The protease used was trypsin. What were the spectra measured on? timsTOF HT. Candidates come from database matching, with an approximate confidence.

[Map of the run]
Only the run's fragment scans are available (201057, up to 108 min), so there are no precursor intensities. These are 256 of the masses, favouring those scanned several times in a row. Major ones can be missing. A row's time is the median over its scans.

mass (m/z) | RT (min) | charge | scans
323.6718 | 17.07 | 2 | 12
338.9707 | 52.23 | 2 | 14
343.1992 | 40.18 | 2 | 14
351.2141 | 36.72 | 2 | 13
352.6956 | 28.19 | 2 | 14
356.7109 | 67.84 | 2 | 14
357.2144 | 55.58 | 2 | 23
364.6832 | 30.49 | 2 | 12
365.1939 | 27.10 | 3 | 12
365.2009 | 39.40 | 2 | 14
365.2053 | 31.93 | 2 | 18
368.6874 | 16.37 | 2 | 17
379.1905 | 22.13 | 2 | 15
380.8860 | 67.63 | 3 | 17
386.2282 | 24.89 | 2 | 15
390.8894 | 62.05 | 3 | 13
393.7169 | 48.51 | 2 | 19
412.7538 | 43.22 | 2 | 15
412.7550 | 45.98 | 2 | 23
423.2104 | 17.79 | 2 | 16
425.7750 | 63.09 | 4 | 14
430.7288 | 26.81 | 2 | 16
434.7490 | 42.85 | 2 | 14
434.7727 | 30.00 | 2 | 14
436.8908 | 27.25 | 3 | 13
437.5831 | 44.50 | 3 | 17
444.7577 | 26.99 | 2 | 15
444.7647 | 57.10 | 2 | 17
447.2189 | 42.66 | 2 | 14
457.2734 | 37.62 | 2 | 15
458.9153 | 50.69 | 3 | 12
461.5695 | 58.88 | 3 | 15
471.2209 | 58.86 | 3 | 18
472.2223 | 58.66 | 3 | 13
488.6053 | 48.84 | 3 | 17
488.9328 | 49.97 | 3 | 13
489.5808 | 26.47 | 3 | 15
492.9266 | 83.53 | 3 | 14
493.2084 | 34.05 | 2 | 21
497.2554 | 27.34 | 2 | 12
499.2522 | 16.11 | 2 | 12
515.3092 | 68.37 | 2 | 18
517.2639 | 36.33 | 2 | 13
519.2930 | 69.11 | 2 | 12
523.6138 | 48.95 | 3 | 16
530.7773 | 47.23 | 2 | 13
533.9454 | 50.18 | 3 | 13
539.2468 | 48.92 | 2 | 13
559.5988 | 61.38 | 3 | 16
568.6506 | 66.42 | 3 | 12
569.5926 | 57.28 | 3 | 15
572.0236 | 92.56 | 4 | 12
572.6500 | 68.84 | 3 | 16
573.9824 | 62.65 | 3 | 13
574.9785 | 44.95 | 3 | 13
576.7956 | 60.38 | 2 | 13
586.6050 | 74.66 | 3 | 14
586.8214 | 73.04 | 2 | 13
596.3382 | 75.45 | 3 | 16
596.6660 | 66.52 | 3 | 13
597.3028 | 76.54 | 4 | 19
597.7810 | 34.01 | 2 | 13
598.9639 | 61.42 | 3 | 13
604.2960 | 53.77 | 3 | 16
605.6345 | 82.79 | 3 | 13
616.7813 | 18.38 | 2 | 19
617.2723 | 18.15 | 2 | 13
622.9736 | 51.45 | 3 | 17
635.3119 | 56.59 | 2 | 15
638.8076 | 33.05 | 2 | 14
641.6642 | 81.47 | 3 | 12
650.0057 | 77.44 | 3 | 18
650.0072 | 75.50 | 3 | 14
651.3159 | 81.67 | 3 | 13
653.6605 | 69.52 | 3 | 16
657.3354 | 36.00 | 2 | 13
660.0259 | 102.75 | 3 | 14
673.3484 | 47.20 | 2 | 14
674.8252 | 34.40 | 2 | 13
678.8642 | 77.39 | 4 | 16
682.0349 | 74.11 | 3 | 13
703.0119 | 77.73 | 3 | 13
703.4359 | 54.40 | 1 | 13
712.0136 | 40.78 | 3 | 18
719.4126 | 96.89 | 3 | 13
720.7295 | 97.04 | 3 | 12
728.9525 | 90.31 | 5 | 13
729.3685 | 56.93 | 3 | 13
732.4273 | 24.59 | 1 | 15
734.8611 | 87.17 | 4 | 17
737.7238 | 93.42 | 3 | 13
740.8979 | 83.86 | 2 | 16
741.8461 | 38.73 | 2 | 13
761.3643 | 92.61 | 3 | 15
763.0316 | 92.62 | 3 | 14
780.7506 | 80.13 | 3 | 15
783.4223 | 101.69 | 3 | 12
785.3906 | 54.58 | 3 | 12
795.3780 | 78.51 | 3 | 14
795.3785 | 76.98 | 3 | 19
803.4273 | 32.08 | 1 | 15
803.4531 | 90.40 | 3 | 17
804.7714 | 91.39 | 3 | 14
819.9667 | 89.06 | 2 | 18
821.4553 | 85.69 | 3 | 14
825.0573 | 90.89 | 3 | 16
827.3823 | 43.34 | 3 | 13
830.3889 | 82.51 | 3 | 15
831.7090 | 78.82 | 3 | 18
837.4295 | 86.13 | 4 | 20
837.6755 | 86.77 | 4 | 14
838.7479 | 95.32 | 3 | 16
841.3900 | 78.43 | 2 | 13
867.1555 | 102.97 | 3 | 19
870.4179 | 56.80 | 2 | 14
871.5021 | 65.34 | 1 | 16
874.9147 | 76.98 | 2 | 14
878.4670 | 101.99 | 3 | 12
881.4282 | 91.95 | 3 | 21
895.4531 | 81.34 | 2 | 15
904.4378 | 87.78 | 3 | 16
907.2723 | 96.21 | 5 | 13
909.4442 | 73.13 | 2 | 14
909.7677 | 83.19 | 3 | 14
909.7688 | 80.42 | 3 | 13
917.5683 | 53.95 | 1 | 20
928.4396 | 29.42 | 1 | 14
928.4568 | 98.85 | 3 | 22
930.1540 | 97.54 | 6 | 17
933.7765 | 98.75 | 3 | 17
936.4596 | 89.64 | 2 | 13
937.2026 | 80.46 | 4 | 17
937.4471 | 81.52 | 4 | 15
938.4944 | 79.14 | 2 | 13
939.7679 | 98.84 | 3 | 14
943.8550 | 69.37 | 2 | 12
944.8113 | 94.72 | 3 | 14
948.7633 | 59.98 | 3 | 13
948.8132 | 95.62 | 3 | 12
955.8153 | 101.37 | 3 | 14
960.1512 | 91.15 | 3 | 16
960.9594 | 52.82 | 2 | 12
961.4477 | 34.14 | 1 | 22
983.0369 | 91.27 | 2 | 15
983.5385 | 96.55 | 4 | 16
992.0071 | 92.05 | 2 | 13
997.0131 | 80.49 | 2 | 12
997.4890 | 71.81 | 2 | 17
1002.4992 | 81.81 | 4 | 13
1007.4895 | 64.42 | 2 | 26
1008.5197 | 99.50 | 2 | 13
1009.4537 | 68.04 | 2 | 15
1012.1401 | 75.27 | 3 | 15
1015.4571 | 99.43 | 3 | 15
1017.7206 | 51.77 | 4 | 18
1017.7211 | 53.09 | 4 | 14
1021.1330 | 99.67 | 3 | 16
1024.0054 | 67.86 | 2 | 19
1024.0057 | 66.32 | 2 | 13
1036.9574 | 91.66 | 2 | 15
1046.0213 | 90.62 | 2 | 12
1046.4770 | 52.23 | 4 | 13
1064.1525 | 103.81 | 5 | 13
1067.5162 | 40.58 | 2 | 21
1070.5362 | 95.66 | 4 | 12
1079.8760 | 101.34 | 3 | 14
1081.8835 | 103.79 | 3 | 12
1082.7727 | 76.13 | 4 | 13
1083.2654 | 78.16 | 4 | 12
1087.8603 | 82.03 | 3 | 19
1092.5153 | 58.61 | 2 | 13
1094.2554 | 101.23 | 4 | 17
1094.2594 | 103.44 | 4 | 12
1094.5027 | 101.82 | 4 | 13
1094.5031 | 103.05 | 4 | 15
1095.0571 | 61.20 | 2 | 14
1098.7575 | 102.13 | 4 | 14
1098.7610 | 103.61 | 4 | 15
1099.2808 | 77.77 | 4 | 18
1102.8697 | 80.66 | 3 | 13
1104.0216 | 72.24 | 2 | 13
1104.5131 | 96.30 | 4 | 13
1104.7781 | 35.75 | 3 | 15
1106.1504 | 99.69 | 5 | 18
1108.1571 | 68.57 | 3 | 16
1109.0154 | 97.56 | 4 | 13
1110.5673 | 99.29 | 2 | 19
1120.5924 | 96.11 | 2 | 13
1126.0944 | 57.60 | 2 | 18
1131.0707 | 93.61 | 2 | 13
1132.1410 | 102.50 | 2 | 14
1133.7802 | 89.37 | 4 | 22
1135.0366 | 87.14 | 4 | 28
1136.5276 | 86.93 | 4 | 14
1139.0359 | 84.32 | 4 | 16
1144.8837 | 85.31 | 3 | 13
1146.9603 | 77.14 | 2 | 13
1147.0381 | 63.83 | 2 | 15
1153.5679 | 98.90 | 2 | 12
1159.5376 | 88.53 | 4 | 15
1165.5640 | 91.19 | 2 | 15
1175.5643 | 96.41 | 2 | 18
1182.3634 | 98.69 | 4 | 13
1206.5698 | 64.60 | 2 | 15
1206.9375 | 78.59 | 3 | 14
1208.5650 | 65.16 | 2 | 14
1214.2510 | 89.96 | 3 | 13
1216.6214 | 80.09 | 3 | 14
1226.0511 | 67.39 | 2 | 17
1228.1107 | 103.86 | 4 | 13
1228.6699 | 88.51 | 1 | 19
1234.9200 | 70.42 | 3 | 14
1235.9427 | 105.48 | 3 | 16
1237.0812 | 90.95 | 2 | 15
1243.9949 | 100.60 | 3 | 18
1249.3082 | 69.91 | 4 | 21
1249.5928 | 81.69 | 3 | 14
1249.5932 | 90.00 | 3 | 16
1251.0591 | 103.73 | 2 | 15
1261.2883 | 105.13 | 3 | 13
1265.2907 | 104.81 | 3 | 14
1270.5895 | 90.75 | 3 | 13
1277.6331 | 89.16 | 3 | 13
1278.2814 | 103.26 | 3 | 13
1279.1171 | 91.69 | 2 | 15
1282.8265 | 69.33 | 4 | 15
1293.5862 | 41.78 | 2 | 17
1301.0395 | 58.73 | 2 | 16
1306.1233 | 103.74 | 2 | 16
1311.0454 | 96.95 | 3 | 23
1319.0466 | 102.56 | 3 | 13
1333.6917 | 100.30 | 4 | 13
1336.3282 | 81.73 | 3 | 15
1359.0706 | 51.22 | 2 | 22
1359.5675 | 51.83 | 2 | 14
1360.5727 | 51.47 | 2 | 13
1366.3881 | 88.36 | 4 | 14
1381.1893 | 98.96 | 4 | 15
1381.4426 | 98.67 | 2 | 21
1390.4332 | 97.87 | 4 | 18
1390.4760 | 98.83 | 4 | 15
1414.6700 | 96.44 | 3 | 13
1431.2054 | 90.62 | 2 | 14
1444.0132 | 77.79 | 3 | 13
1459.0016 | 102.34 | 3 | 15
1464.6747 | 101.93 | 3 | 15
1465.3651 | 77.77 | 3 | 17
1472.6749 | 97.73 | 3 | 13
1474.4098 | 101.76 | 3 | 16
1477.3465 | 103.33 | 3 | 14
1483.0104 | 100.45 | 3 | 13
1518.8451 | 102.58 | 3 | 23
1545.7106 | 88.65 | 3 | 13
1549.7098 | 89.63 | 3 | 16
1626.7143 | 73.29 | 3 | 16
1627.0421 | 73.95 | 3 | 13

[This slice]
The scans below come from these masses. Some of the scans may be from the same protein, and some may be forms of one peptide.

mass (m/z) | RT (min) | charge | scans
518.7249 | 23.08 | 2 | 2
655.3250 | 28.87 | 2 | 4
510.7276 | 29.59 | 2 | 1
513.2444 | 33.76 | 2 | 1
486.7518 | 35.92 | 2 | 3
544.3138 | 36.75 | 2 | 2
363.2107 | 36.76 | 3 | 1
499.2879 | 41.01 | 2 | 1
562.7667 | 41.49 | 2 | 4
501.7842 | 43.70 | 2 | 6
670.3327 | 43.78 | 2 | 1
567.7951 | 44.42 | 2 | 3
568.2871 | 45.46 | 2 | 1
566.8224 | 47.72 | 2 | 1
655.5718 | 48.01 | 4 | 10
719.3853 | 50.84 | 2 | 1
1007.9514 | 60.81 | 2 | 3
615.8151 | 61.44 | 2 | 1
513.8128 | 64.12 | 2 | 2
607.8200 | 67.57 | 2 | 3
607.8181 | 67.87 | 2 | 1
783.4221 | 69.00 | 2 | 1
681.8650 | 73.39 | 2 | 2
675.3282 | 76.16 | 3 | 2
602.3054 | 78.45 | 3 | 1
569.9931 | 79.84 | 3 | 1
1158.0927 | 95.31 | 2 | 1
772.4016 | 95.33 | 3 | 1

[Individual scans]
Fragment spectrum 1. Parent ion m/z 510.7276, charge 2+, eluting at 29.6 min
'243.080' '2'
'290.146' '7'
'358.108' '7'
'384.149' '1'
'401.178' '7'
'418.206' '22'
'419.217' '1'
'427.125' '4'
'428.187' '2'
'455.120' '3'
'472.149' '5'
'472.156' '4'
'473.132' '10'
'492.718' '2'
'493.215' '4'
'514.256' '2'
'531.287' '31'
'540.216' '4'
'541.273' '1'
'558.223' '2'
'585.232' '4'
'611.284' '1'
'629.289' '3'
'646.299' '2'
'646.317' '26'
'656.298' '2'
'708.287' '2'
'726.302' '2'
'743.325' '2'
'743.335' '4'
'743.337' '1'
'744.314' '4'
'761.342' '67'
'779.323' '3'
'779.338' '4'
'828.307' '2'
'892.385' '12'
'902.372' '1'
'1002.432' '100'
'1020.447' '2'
Labelled peaks: 290.146 y(2) +DR; 418.206 y(3) +Q; 531.287 y(4) +L; 646.317 y(5) +D; 761.342 y(6) +D; 892.385 y(7) +M; 401.178 y(3)-17; 629.289 y(5)-17; 743.335 y(6)-18; 744.314 y(6)-17; 243.080 b(2)-17; 358.108 b(3)-17; 472.149 b(4)-18; 473.132 b(4)-17; 585.232 b(5)-18; 1020.447 precursor
Suggested sequence: QMDDLQDR - 0.99

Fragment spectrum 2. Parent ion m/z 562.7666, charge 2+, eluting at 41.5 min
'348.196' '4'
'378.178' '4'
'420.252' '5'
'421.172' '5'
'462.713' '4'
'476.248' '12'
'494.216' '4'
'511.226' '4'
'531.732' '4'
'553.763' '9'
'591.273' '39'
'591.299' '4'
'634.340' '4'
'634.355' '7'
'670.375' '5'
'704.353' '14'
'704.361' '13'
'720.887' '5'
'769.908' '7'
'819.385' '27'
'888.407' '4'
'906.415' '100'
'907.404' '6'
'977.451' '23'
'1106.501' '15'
Labelled peaks: 476.248 y(4); 591.273 y(5) +D; 704.361 y(6) +L; 819.385 y(7) +D; 906.415 y(8) +S; 977.451 y(9) +A; 421.172 b(4); 888.407 y(8)-18; 553.763 precursor-18^2
Suggested sequence: FASDLDEATR - 0.99

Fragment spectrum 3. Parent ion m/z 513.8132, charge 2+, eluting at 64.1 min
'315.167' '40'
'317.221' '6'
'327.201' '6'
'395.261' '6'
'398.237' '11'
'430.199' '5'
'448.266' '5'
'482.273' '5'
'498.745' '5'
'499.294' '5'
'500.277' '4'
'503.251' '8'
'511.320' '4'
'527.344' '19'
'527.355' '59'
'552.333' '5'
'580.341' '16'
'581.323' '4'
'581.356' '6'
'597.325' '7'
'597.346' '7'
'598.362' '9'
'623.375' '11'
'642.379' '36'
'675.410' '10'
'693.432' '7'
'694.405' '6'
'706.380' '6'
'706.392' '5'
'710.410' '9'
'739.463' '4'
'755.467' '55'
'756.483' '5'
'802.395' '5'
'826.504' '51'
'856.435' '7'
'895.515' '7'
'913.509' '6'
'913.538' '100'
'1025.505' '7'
Labelled peaks: 317.221 y(3) +IGK; 527.355 y(5) +PL; 642.379 y(6) +D; 755.467 y(7) +I; 826.504 y(8) +A; 913.538 y(9) +S; 500.277 b(5); 597.325 b(6) +P; 710.410 b(7) +L; 448.266 y(9)-18^2
Suggested sequence: ISAIDPLIGK - 0.99

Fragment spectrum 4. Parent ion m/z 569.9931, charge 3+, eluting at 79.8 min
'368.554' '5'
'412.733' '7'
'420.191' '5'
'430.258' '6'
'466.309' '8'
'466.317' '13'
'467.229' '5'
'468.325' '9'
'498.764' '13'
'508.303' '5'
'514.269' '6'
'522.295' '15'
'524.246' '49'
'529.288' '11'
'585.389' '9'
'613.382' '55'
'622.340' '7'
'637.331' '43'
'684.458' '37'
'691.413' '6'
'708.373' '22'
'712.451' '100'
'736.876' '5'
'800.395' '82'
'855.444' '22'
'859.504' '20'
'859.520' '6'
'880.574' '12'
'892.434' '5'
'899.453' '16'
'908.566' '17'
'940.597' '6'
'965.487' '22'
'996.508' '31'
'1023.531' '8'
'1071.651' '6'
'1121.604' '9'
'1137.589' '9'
Labelled peaks: 467.229 y(3) +YER; 524.246 y(4) +G; 637.331 y(5) +I; 800.395 y(6) +Y; 899.453 y(7) +V; 996.508 y(8) +P; 498.764 y(8)^2; 466.317 b(4); 613.382 b(5) +F; 712.451 b(6) +V; 908.566 b(8) +PV; 1071.651 b(9) +Y; 585.389 a(5); 684.458 a(6); 880.574 a(8)
Suggested sequence: RPIVFVPVYIGYER - 0.99

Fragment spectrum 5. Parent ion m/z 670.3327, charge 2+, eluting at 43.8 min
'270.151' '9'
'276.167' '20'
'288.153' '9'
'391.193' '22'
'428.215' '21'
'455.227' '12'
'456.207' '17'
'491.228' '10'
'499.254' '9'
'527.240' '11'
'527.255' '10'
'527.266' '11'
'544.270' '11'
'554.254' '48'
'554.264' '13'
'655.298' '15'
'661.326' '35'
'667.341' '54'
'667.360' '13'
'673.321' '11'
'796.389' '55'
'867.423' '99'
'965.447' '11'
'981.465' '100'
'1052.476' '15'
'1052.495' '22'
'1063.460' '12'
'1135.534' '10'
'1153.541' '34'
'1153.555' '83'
Labelled peaks: 276.167 y(2) +TR; 391.193 y(3) +D; 554.254 y(4) +Y; 667.341 y(5) +L; 796.389 y(6) +E; 867.423 y(7) +A; 981.465 y(8) +N; 491.228 y(8)^2; 1052.495 y(9) +A; 1153.555 y(10) +T; 288.153 b(3) +SVT; 544.270 b(6) +ANA; 673.321 b(7) +E; 1135.534 y(10)-18; 455.227 b(5)-18; 456.207 b(5)-17; 527.240 b(6)-17; 655.298 b(7)-18; 661.326 precursor-18^2; 428.215 NAEL internal
Suggested sequence: SVTANAELYDTR - 0.99

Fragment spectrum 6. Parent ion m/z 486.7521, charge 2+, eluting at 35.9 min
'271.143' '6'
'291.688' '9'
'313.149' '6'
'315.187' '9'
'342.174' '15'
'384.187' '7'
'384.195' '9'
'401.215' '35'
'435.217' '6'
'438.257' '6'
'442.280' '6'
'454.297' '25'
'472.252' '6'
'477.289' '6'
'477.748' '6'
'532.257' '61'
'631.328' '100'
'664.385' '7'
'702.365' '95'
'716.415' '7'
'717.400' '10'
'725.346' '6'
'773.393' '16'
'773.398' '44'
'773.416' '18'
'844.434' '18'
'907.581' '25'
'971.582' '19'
Labelled peaks: 401.215 y(3) +PER; 532.257 y(4) +M; 631.328 y(5) +V; 702.365 y(6) +A; 773.398 y(7) +A; 844.434 y(8) +A; 271.143 b(4); 342.174 b(5) +A; 384.187 y(3)-17; 477.748 precursor-18^2
Suggested sequence: GAAAAVMPER - 0.99

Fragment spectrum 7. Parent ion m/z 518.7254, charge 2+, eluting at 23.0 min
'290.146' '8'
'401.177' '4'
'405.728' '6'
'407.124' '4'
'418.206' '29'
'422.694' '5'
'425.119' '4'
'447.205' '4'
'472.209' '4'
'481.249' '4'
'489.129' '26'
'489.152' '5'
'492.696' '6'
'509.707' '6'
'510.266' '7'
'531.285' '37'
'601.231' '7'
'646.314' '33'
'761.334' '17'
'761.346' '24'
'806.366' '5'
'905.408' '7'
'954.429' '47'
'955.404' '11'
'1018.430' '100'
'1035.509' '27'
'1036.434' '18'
Compared with scan 1, the neutral mass is about 16.00 Da heavier. Recurring here: scan 1's y(2), y(3), y(4), y(5) and y(6).
Labelled peaks: 290.146 y(2) +DR; 418.206 y(3) +Q; 531.285 y(4) +L; 646.314 y(5) +D; 761.346 y(6) +D; 401.177 y(3)-17; 489.129 b(4)-17; 601.231 b(5)-18; 509.707 precursor-18^2; 1036.434 precursor
Suggested sequence: QM(ox)DDLQDR - 0.99

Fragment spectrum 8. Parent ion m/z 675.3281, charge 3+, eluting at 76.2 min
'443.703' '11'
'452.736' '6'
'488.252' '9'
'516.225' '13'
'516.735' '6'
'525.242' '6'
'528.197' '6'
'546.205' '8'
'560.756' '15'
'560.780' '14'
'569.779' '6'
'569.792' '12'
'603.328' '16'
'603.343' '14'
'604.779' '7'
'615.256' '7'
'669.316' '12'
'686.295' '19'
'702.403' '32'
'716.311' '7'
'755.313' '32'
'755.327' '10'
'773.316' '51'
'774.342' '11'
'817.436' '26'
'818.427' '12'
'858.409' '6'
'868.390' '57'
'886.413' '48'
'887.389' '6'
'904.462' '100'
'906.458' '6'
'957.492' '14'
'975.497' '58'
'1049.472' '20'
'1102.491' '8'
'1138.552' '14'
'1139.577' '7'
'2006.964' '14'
Labelled peaks: 603.328 y(5); 702.403 y(6) +V; 817.436 y(7) +D; 904.462 y(8) +S; 452.736 y(8)^2; 975.497 y(9) +A; 488.252 y(9)^2; 1138.552 y(10) +Y; 569.779 y(10)^2; 615.256 b(5); 686.295 b(6) +A; 773.316 b(7) +S; 886.413 b(8) +L; 443.703 b(8)^2; 1049.472 b(9) +Y; 525.242 b(9)^2; 560.756 b(10)^2 +A; 957.492 y(9)-18; 560.780 y(10)-18^2; 755.313 b(7)-18; 868.390 b(8)-18; 516.225 b(9)-18^2; 516.735 b(9)-17^2; 1102.491 b(10)-18; 858.409 a(8); 669.316 precursor-18^3
Suggested sequence: TDHFNASLYASDVEDVLK - 0.99

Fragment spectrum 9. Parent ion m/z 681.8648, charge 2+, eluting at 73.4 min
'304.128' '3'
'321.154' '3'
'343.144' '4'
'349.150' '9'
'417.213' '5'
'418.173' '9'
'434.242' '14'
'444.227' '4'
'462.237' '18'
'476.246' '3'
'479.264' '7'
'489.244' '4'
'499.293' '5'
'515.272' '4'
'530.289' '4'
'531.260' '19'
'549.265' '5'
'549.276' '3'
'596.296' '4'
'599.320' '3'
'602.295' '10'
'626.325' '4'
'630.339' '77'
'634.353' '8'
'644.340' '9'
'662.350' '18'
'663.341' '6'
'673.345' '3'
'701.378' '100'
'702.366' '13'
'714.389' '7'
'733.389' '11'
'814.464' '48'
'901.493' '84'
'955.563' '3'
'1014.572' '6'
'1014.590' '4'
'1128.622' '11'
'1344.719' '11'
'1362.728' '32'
Labelled peaks: 630.339 y(5); 701.378 y(6) +A; 814.464 y(7) +I; 901.493 y(8) +S; 1014.572 y(9) +L; 1128.622 y(11) +GG; 349.150 b(4); 462.237 b(5) +L; 549.265 b(6) +S; 662.350 b(7) +I; 733.389 b(8) +A; 515.272 y(4)-18; 599.320 y(12)-18^2; 444.227 b(5)-18; 531.260 b(6)-18; 644.340 b(7)-18; 321.154 a(4); 434.242 a(5); 634.353 a(7); 673.345 precursor-17^2; 1362.728 precursor; 343.144 PMN internal
Suggested sequence: FSGGLSIAPMNLR - 0.99

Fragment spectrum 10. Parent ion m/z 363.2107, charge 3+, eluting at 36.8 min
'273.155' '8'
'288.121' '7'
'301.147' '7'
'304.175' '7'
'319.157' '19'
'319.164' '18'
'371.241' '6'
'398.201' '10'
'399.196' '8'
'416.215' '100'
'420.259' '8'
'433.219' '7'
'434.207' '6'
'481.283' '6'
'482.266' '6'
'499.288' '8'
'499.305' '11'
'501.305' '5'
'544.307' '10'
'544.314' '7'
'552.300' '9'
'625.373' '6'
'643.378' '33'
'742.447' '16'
Labelled peaks: 319.164 y(3) +N(deam)GK; 416.215 y(4) +P; 544.307 y(5) +K; 643.378 y(6) +V; 742.447 y(7) +V; 544.314 b(5); 398.201 y(4)-18
Suggested sequence: FTPVVKPN(deam)GK - 0.90

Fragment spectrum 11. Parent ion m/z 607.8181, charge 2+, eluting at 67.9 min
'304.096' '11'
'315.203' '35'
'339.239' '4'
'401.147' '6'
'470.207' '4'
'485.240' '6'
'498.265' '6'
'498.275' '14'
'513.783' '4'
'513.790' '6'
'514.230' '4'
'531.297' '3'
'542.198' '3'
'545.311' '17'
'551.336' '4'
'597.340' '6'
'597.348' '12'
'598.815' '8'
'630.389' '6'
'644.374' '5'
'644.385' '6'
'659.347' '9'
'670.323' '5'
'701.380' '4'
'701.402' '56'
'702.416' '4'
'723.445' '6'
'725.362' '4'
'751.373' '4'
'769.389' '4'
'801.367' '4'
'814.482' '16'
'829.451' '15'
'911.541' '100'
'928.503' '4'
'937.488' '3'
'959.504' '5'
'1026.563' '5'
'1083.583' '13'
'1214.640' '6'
Labelled peaks: 315.203 y(3) +PAK; 545.311 y(5) +MV; 644.385 y(6) +V; 701.402 y(7) +G; 814.482 y(8) +L; 911.541 y(9) +P; 1026.563 y(10) +D; 513.783 y(10)^2; 1083.583 y(11) +G; 304.096 b(3) +MGD; 401.147 b(4) +P; 514.230 b(5) +L; 670.323 b(7) +GV; 801.367 b(8) +M; 598.815 precursor-18^2; 498.275 PLGVM internal; 597.340 PLGVMV internal
Suggested sequence: MGDPLGVMVPAK - 0.99

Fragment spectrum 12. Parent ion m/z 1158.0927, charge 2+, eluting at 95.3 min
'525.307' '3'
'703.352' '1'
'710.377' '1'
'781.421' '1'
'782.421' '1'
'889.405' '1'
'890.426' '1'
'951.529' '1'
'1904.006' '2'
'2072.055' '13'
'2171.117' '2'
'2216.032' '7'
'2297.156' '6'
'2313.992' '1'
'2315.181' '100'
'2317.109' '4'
Labelled peaks: 703.352 y(5); 889.405 y(7) +GE; 2072.055 y(19); 2171.117 y(20) +V; 525.307 b(6); 710.377 b(8) +GQ; 781.421 b(9) +A; 951.529 b(11) +LG; 2315.181 precursor
Suggested sequence: SGVPALGQALGFNTIGEDLNWR - 0.90

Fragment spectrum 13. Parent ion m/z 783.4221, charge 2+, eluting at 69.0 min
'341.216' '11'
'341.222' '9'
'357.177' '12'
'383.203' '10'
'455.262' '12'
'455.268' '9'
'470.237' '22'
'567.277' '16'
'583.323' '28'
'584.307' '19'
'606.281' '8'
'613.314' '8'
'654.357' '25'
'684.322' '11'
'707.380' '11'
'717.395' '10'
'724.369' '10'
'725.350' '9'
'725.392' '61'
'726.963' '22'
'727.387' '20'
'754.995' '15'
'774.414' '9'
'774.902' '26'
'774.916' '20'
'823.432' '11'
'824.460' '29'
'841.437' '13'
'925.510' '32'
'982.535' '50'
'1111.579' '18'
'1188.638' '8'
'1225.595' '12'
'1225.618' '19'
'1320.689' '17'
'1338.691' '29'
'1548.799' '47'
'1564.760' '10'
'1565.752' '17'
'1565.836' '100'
Labelled peaks: 383.203 y(3) +HIN; 470.237 y(4) +S; 583.323 y(5) +I; 654.357 y(6) +A; 725.392 y(7) +A; 824.460 y(8) +V; 925.510 y(9) +T; 982.535 y(10) +G; 1111.579 y(11) +E; 1225.618 y(12) +N; 613.314 y(12)^2; 1338.691 y(13) +I; 341.216 b(3) +INI; 455.262 b(4) +N; 584.307 b(5) +E; 841.437 b(8) +GTV; 1320.689 b(13); 717.395 b(14)^2 +I; 707.380 y(7)-18; 567.277 b(5)-17; 724.369 b(7)-18; 725.350 b(7)-17; 823.432 b(8)-18; 774.414 precursor-18^2; 774.902 precursor-17^2; 1565.836 precursor; 357.177 INE internal
Suggested sequence: ININEGTVAAISHIN - 0.99

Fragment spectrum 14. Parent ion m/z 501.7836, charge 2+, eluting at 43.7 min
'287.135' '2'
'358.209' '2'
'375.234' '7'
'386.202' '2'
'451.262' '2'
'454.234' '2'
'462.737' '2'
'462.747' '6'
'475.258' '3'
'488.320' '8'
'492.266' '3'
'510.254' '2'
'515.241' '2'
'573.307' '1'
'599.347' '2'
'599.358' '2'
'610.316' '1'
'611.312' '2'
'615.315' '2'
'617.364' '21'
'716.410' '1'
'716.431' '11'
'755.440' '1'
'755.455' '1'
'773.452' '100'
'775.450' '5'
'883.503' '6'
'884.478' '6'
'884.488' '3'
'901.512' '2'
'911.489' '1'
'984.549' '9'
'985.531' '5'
Labelled peaks: 375.234 y(3) +TVR; 488.320 y(4) +I; 617.364 y(5) +E; 716.431 y(6) +V; 773.452 y(7) +G; 901.512 y(8) +Q; 451.262 y(8)^2; 287.135 b(3) +TQG; 386.202 b(4) +V; 515.241 b(5) +E; 358.209 y(3)-17; 599.347 y(5)-18; 755.440 y(7)-18; 883.503 y(8)-18; 884.488 y(8)-17; 610.316 b(6)-18; 611.312 b(6)-17
Suggested sequence: TQGVEITVR - 0.99

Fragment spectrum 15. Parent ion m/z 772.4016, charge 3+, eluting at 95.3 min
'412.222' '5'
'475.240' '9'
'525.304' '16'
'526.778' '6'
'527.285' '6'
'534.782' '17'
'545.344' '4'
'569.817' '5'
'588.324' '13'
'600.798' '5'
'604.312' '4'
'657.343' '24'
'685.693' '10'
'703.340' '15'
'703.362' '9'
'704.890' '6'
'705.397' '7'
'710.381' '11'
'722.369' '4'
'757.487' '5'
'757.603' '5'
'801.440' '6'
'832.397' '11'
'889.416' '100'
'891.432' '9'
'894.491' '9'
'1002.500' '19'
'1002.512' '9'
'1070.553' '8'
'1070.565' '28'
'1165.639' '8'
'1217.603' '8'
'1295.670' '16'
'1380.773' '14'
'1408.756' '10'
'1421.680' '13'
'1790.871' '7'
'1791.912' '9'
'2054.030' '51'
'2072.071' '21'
The same neutral mass as scan 12, in a different charge state and at about the same time. Shared peaks include scan 12's b(6), b(8), y(5), y(7) and y(19).
Labelled peaks: 475.240 y(3) +NWR; 588.324 y(4) +L; 703.362 y(5) +D; 832.397 y(6) +E; 889.416 y(7) +G; 1002.500 y(8) +I; 1217.603 y(10) +NT; 1421.680 y(12) +GF; 1790.871 y(16); 2072.071 y(19) +PAL; 412.222 b(5); 525.304 b(6) +L; 710.381 b(8) +GQ; 894.491 b(10) +AL; 2054.030 y(19)-18; 1295.670 b(14)-18; 1408.756 b(15)-18
Suggested sequence: SGVPALGQALGFNTIGEDLNWR - 0.99

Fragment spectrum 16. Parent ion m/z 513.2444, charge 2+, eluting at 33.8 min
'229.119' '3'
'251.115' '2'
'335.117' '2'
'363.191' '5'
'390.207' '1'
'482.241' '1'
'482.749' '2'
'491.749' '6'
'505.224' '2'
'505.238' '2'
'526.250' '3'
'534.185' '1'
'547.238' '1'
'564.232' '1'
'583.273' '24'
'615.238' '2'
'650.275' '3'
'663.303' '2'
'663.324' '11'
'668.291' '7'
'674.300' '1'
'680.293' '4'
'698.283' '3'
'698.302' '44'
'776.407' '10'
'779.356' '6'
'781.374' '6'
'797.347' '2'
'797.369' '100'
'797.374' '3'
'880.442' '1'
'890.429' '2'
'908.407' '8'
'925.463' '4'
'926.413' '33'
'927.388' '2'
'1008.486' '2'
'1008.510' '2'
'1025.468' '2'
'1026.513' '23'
Labelled peaks: 363.191 y(3) +SEK; 526.250 y(4) +Y; 583.273 y(5) +G; 698.302 y(6) +D; 797.369 y(7) +V; 926.413 y(8) +E; 229.119 b(2) +VE; 663.303 b(6); 680.293 y(6)-18; 779.356 y(7)-18; 908.407 y(8)-18
Suggested sequence: VEVDGYSEK - 0.99

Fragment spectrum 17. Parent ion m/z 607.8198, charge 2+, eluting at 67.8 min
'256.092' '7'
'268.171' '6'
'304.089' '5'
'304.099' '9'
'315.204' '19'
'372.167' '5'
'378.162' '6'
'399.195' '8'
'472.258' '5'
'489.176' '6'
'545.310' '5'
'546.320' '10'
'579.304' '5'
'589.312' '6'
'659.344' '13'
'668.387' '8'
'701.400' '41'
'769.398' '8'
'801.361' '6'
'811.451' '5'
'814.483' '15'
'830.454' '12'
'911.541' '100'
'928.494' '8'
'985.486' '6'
The same precursor as scan 11 and at about the same time. Shared peaks include scan 11's b(3), b(8), y(3), y(5), y(7), y(8) and y(9).
Labelled peaks: 315.204 y(3) +PAK; 545.310 y(5) +MV; 701.400 y(7) +GV; 814.483 y(8) +L; 911.541 y(9) +P; 304.099 b(3) +MGD; 801.361 b(8)
Suggested sequence: MGDPLGVMVPAK - 0.99

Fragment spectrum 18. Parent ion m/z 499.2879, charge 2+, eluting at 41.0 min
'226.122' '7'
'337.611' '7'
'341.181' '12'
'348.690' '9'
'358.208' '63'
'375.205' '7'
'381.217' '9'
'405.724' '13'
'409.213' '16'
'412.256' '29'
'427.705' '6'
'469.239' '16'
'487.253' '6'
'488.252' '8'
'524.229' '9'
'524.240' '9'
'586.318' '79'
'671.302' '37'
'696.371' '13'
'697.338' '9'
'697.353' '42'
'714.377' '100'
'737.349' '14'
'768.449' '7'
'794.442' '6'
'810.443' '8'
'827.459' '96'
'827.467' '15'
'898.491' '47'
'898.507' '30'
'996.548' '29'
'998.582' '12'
Labelled peaks: 358.208 y(3) +PNK; 487.253 y(4) +E; 586.318 y(5) +V; 714.377 y(6) +Q; 827.459 y(7) +L; 898.491 y(8) +A; 412.256 b(4); 341.181 y(3)-17; 469.239 y(4)-18; 696.371 y(6)-18; 697.353 y(6)-17; 348.690 y(6)-18^2; 810.443 y(7)-17; 405.724 y(7)-17^2
Suggested sequence: VALQVEPNK - 0.99

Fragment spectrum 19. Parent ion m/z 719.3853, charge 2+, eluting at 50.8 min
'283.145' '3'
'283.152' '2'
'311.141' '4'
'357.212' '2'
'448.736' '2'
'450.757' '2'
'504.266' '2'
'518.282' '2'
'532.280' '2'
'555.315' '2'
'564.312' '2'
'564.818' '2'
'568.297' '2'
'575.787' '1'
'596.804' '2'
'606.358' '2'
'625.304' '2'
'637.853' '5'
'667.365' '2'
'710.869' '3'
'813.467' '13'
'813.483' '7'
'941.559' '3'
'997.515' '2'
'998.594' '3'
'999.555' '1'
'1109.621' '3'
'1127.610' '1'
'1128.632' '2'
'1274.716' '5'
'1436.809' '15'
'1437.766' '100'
Labelled peaks: 504.266 y(4); 813.467 y(7) +PVI; 941.559 y(8) +K; 998.594 y(9) +G; 1127.610 y(10) +E; 564.312 y(10)^2; 1274.716 y(11) +F; 637.853 y(11)^2; 311.141 b(2) +YF; 625.304 b(5) +EGK; 532.280 b(9)^2; 596.804 b(10)^2 +E; 357.212 y(3)-18; 1109.621 y(10)-18; 555.315 y(10)-18^2; 283.145 a(2); 710.869 precursor-17^2; 1437.766 precursor; 568.297 PVIEE internal; 667.365 PVIEEV internal; 564.818 y(10)^2 M+1
Suggested sequence: YFEGKPVIEEVK - 0.99

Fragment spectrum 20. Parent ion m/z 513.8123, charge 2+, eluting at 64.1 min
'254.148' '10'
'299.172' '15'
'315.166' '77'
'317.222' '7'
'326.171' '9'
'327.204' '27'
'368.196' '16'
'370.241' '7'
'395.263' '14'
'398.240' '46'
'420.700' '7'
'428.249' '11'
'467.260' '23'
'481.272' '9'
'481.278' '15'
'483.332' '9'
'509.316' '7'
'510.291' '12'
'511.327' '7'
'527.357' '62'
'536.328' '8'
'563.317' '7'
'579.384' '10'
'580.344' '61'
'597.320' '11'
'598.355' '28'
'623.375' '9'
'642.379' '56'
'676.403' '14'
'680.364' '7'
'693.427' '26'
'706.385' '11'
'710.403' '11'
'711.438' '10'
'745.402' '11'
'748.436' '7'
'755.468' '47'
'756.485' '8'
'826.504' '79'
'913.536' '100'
Same precursor as scan 3 and at about the same time. Recurring here: that scan's b(6), b(7), y(3), y(5), y(6), y(7), y(8) and y(9).
Labelled peaks: 317.222 y(3) +IGK; 527.357 y(5) +PL; 642.379 y(6) +D; 755.468 y(7) +I; 826.504 y(8) +A; 913.536 y(9) +S; 597.320 b(6); 710.403 b(7) +L; 254.148 b(3)-18; 326.171 IDP internal
Suggested sequence: ISAIDPLIGK - 0.99

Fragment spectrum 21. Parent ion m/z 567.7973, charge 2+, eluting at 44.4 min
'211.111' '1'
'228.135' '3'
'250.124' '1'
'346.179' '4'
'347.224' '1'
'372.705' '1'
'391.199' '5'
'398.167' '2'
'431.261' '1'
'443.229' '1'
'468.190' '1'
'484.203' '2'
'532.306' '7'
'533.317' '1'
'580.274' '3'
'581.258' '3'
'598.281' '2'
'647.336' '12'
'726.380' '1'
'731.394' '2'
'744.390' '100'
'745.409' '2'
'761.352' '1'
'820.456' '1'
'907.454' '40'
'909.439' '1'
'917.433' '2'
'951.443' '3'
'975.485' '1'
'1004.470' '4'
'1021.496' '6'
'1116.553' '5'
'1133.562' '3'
Labelled peaks: 347.224 y(3) +SLK; 532.306 y(5) +NA; 647.336 y(6) +D; 744.390 y(7) +P; 372.705 y(7)^2; 907.454 y(8) +Y; 1021.496 y(9) +N; 228.135 b(2) +LN; 391.199 b(3) +Y; 726.380 y(7)-18; 1004.470 y(9)-17; 211.111 b(2)-17; 398.167 PDNA internal; 598.281 PDNASL internal
Suggested sequence: LNYPDNASLK - 0.99

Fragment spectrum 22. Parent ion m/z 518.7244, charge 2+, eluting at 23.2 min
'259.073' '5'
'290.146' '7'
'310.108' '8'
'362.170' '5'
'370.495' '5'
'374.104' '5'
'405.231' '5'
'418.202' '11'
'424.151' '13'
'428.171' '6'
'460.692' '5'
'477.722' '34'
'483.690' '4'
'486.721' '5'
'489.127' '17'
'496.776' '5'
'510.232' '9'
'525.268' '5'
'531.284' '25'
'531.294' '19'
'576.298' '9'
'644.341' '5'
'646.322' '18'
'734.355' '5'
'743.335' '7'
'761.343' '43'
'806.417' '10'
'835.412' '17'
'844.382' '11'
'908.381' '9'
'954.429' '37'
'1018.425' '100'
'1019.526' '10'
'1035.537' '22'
Same precursor as scan 7 and at about the same time. Shared peaks include that scan's y(2), y(3), y(4), y(5) and y(6).
Labelled peaks: 290.146 y(2) +DR; 418.202 y(3) +Q; 531.284 y(4) +L; 646.322 y(5) +D; 761.343 y(6) +D; 908.381 y(7) +M(ox); 743.335 y(6)-18; 844.382 y(7)-64; 259.073 b(2)-17; 374.104 b(3)-17; 489.127 b(4)-17; 486.721 precursor-64^2
Suggested sequence: QM(ox)DDLQDR - 0.99

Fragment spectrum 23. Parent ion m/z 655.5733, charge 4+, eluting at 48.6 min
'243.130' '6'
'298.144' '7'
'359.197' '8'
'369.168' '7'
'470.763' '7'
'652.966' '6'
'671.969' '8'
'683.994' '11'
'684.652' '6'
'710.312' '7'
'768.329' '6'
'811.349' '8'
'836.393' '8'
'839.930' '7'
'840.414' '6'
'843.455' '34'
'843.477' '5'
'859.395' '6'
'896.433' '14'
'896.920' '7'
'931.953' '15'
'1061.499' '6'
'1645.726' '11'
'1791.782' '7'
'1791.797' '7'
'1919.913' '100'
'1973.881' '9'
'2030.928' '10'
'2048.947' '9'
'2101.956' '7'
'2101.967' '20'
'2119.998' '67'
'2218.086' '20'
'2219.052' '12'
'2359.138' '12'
Labelled peaks: -
Suggested sequence: unidentified

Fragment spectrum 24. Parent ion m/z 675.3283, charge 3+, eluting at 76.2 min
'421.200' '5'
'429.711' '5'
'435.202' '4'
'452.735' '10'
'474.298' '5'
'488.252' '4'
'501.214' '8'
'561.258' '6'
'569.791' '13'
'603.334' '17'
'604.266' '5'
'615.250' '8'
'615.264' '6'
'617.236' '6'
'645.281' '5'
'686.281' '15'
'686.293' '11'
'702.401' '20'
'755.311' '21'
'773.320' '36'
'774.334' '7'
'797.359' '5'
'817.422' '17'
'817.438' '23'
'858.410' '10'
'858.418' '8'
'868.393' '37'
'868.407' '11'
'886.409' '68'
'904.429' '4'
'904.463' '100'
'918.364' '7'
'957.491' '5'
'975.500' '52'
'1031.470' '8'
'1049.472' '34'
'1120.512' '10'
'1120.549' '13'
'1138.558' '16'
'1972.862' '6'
The same precursor as scan 8 and at about the same time. Recurring here: that scan's y(6), y(7), y(8), y(8)^2, y(9), y(9)^2, y(10) and y(10)^2.
Labelled peaks: 474.298 y(4); 603.334 y(5) +E; 702.401 y(6) +V; 817.438 y(7) +D; 904.463 y(8) +S; 452.735 y(8)^2; 975.500 y(9) +A; 488.252 y(9)^2; 1138.558 y(10) +Y; 569.791 y(10)^2; 501.214 b(4); 615.250 b(5) +N; 686.293 b(6) +A; 773.320 b(7) +S; 886.409 b(8) +L; 1049.472 b(9) +Y; 1120.512 b(10) +A; 604.266 b(11)^2 +S; 957.491 y(9)-18; 1120.549 y(10)-18; 755.311 b(7)-18; 868.393 b(8)-18; 1031.470 b(9)-18; 858.410 a(8)
Suggested sequence: TDHFNASLYASDVEDVLK - 0.99

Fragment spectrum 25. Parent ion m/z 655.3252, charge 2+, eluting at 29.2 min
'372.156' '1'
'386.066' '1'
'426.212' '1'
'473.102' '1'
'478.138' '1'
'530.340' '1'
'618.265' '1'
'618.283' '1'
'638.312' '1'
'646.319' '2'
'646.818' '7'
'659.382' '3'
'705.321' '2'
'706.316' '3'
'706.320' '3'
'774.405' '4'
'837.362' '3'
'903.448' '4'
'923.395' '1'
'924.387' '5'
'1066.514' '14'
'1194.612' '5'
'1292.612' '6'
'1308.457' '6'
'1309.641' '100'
Labelled peaks: -
Suggested sequence: no peptide assigned

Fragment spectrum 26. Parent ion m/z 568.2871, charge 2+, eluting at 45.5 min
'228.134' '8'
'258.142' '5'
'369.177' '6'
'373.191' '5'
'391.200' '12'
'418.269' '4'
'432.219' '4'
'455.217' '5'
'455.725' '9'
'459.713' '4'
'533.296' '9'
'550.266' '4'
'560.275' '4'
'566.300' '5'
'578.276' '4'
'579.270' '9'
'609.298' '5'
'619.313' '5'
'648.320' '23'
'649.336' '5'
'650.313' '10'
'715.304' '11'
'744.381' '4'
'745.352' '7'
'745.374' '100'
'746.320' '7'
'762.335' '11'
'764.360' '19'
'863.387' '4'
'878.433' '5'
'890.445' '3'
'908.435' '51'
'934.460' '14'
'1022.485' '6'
Against scan 21, this peptide measures about 0.98 Da heavier. The peaks in common include that scan's b(2) and b(3). Shifted by that mass, divided by the ion's charge: scan 21's y(5) to 533.296, y(6) to 648.320, y(7) to 745.374, y(7)^2 to 373.191, y(8) to 908.435.
Labelled peaks: 418.269 y(4); 533.296 y(5) +N(deam); 648.320 y(6) +D; 745.374 y(7) +P; 373.191 y(7)^2; 908.435 y(8) +Y; 1022.485 y(9) +N; 228.134 b(2) +LN; 391.200 b(3) +Y; 258.142 y(5)-18^2
Suggested sequence: LNYPDN(deam)ASLK - 0.98

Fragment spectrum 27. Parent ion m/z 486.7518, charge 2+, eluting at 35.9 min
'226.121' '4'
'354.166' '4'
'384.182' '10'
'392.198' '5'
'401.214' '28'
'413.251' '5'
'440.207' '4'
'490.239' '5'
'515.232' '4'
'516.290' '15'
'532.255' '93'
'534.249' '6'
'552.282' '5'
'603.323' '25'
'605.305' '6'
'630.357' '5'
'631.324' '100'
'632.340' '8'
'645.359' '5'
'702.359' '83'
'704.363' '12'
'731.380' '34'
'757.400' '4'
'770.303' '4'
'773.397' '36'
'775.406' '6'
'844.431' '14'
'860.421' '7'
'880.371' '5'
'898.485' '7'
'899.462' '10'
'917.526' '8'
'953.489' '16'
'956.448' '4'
Same precursor as scan 6 and at about the same time. Recurring here: that scan's y(3), y(4), y(5), y(6), y(7) and y(8).
Labelled peaks: 401.214 y(3) +PER; 532.255 y(4) +M; 631.324 y(5) +V; 702.359 y(6) +A; 773.397 y(7) +A; 844.431 y(8) +A; 515.232 y(4)-17
Suggested sequence: GAAAAVMPER - 0.99

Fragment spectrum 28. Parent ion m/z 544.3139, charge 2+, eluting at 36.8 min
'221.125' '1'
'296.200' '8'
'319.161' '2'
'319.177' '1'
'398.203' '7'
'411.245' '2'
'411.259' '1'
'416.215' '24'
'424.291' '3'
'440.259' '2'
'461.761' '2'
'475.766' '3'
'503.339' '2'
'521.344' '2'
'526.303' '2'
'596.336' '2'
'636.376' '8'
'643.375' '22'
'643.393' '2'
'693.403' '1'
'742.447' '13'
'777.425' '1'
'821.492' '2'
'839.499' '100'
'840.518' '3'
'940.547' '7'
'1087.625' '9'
Same neutral mass as scan 10, in a different charge state and at about the same time. Recurring here: that scan's y(3), y(4), y(6) and y(7).
Labelled peaks: 319.161 y(3) +N(deam)GK; 416.215 y(4) +P; 643.375 y(6) +VK; 742.447 y(7) +V; 839.499 y(8) +P; 940.547 y(9) +T; 398.203 y(4)-18; 526.303 b(5)-18; 424.291 PVVK internal; 521.344 PVVKP internal; 636.376 PVVKPN(deam) internal
Suggested sequence: FTPVVKPN(deam)GK - 0.90

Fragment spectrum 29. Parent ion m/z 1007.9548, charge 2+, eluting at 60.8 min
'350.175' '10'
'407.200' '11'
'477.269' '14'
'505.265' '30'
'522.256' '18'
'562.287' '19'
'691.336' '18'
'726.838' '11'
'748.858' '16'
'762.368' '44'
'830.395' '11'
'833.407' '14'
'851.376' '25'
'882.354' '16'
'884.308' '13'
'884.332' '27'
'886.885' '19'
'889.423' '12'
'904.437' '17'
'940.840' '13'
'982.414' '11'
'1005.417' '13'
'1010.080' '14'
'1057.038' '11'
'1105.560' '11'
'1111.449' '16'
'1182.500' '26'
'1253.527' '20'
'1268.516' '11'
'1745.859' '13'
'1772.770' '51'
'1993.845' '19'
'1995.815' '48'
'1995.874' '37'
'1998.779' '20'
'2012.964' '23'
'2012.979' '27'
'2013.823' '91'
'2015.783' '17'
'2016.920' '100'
Labelled peaks: 884.332 y(8); 1111.449 y(10) +NL; 1182.500 y(11) +A; 1253.527 y(12) +A; 1772.770 y(17); 886.885 y(17)^2; 505.265 b(4); 562.287 b(5) +G; 691.336 b(6) +E; 762.368 b(7) +A; 833.407 b(8) +A; 904.437 b(9) +A; 477.269 a(4)
Suggested sequence: LEYVGEAAANLDGGYDDDK - 0.90

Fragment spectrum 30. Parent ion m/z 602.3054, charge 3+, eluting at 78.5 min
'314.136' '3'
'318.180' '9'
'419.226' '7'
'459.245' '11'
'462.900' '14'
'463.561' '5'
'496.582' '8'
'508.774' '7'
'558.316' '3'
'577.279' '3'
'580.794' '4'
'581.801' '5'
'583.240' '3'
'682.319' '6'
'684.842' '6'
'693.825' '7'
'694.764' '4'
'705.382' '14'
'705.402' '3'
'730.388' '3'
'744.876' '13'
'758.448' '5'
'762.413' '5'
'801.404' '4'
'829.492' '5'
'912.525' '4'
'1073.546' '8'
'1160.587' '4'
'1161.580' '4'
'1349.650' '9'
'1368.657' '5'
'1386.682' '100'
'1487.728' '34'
Labelled peaks: 459.245 y(3) +HFR; 558.316 y(4) +V; 705.382 y(5) +F; 508.774 y(8)^2 +PDV; 1073.546 y(9) +G; 1160.587 y(10) +S; 580.794 y(10)^2; 1386.682 y(12) +PE; 1487.728 y(13) +T; 496.582 y(13)^3; 318.180 b(3) +GFI; 419.226 b(4) +T; 1368.657 y(12)-18; 684.842 y(12)-18^2; 314.136 PES internal; 1161.580 y(10) M+1
Suggested sequence: GFITPESGPDVFVHFR - 0.99

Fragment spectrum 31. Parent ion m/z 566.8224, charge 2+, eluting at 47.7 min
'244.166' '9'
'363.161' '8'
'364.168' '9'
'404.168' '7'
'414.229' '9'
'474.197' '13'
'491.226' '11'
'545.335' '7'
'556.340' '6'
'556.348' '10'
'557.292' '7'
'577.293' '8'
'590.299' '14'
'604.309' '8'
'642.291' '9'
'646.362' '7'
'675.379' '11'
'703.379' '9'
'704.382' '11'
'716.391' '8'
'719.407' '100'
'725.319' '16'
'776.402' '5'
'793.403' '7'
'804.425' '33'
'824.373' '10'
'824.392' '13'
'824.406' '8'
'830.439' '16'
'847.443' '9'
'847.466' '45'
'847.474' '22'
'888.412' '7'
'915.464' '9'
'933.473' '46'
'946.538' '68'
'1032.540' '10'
Labelled peaks: 244.166 y(2) +PK; 556.348 y(5) +QAI; 719.407 y(6) +Y; 847.466 y(7) +Q; 946.538 y(8) +V; 414.229 b(4); 577.293 b(5) +Y; 776.402 b(7) +QA; 830.439 y(7)-17; 491.226 QYQA internal
Suggested sequence: SVVQYQAIPK - 0.99

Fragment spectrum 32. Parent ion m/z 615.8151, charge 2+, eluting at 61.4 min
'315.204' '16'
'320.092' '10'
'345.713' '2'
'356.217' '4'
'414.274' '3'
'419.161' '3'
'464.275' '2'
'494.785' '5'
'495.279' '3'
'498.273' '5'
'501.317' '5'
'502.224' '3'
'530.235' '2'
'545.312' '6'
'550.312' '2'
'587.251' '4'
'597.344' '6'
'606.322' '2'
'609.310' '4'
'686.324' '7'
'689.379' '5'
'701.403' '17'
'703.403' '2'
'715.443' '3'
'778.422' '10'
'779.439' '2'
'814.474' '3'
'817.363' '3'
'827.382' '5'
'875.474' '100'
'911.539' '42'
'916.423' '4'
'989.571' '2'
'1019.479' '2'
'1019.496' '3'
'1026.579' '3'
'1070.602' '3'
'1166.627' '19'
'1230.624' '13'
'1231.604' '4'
Compared with scan 17, the neutral mass is about 15.99 Da heavier. Recurring here: that scan's y(3), y(5), y(7), y(8) and y(9). Shifted by that mass: scan 17's b(3) to 320.092, b(8) to 817.363.
Labelled peaks: 315.204 y(3) +PAK; 414.274 y(4) +V; 545.312 y(5) +M; 701.403 y(7) +GV; 814.474 y(8) +L; 911.539 y(9) +P; 1026.579 y(10) +D; 320.092 b(3) +M(ox)GD; 530.235 b(5) +PL; 587.251 b(6) +G; 686.324 b(7) +V; 817.363 b(8) +M; 916.423 b(9) +V; 1230.624 precursor; 498.273 PLGVM internal; 597.344 PLGVMV internal
Suggested sequence: M(ox)GDPLGVMVPAK - 0.99

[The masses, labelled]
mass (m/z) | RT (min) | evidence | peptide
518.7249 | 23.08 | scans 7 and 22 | QM(ox)DDLQDR
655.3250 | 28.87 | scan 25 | unknown
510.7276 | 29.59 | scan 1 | QMDDLQDR
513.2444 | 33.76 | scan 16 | VEVDGYSEK
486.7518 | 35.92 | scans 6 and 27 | GAAAAVMPER
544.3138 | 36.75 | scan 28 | FTPVVKPN(deam)GK
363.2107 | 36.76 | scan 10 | FTPVVKPN(deam)GK
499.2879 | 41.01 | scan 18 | VALQVEPNK
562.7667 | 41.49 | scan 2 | FASDLDEATR
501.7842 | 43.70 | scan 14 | TQGVEITVR
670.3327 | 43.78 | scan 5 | SVTANAELYDTR
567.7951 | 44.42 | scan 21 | LNYPDNASLK
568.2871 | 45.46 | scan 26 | LNYPDN(deam)ASLK
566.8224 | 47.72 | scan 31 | SVVQYQAIPK
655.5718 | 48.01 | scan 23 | unknown
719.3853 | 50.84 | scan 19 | YFEGKPVIEEVK
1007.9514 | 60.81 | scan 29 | LEYVGEAAANLDGGYDDDK
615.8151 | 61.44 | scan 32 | M(ox)GDPLGVMVPAK
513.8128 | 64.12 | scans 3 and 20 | ISAIDPLIGK
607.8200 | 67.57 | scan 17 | MGDPLGVMVPAK
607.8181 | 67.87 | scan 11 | MGDPLGVMVPAK
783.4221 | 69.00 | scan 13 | ININEGTVAAISHIN
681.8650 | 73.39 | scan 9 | FSGGLSIAPMNLR
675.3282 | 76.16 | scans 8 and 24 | TDHFNASLYASDVEDVLK
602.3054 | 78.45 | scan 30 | GFITPESGPDVFVHFR
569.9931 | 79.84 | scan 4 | RPIVFVPVYIGYER
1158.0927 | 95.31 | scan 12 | SGVPALGQALGFNTIGEDLNWR
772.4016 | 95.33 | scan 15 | SGVPALGQALGFNTIGEDLNWR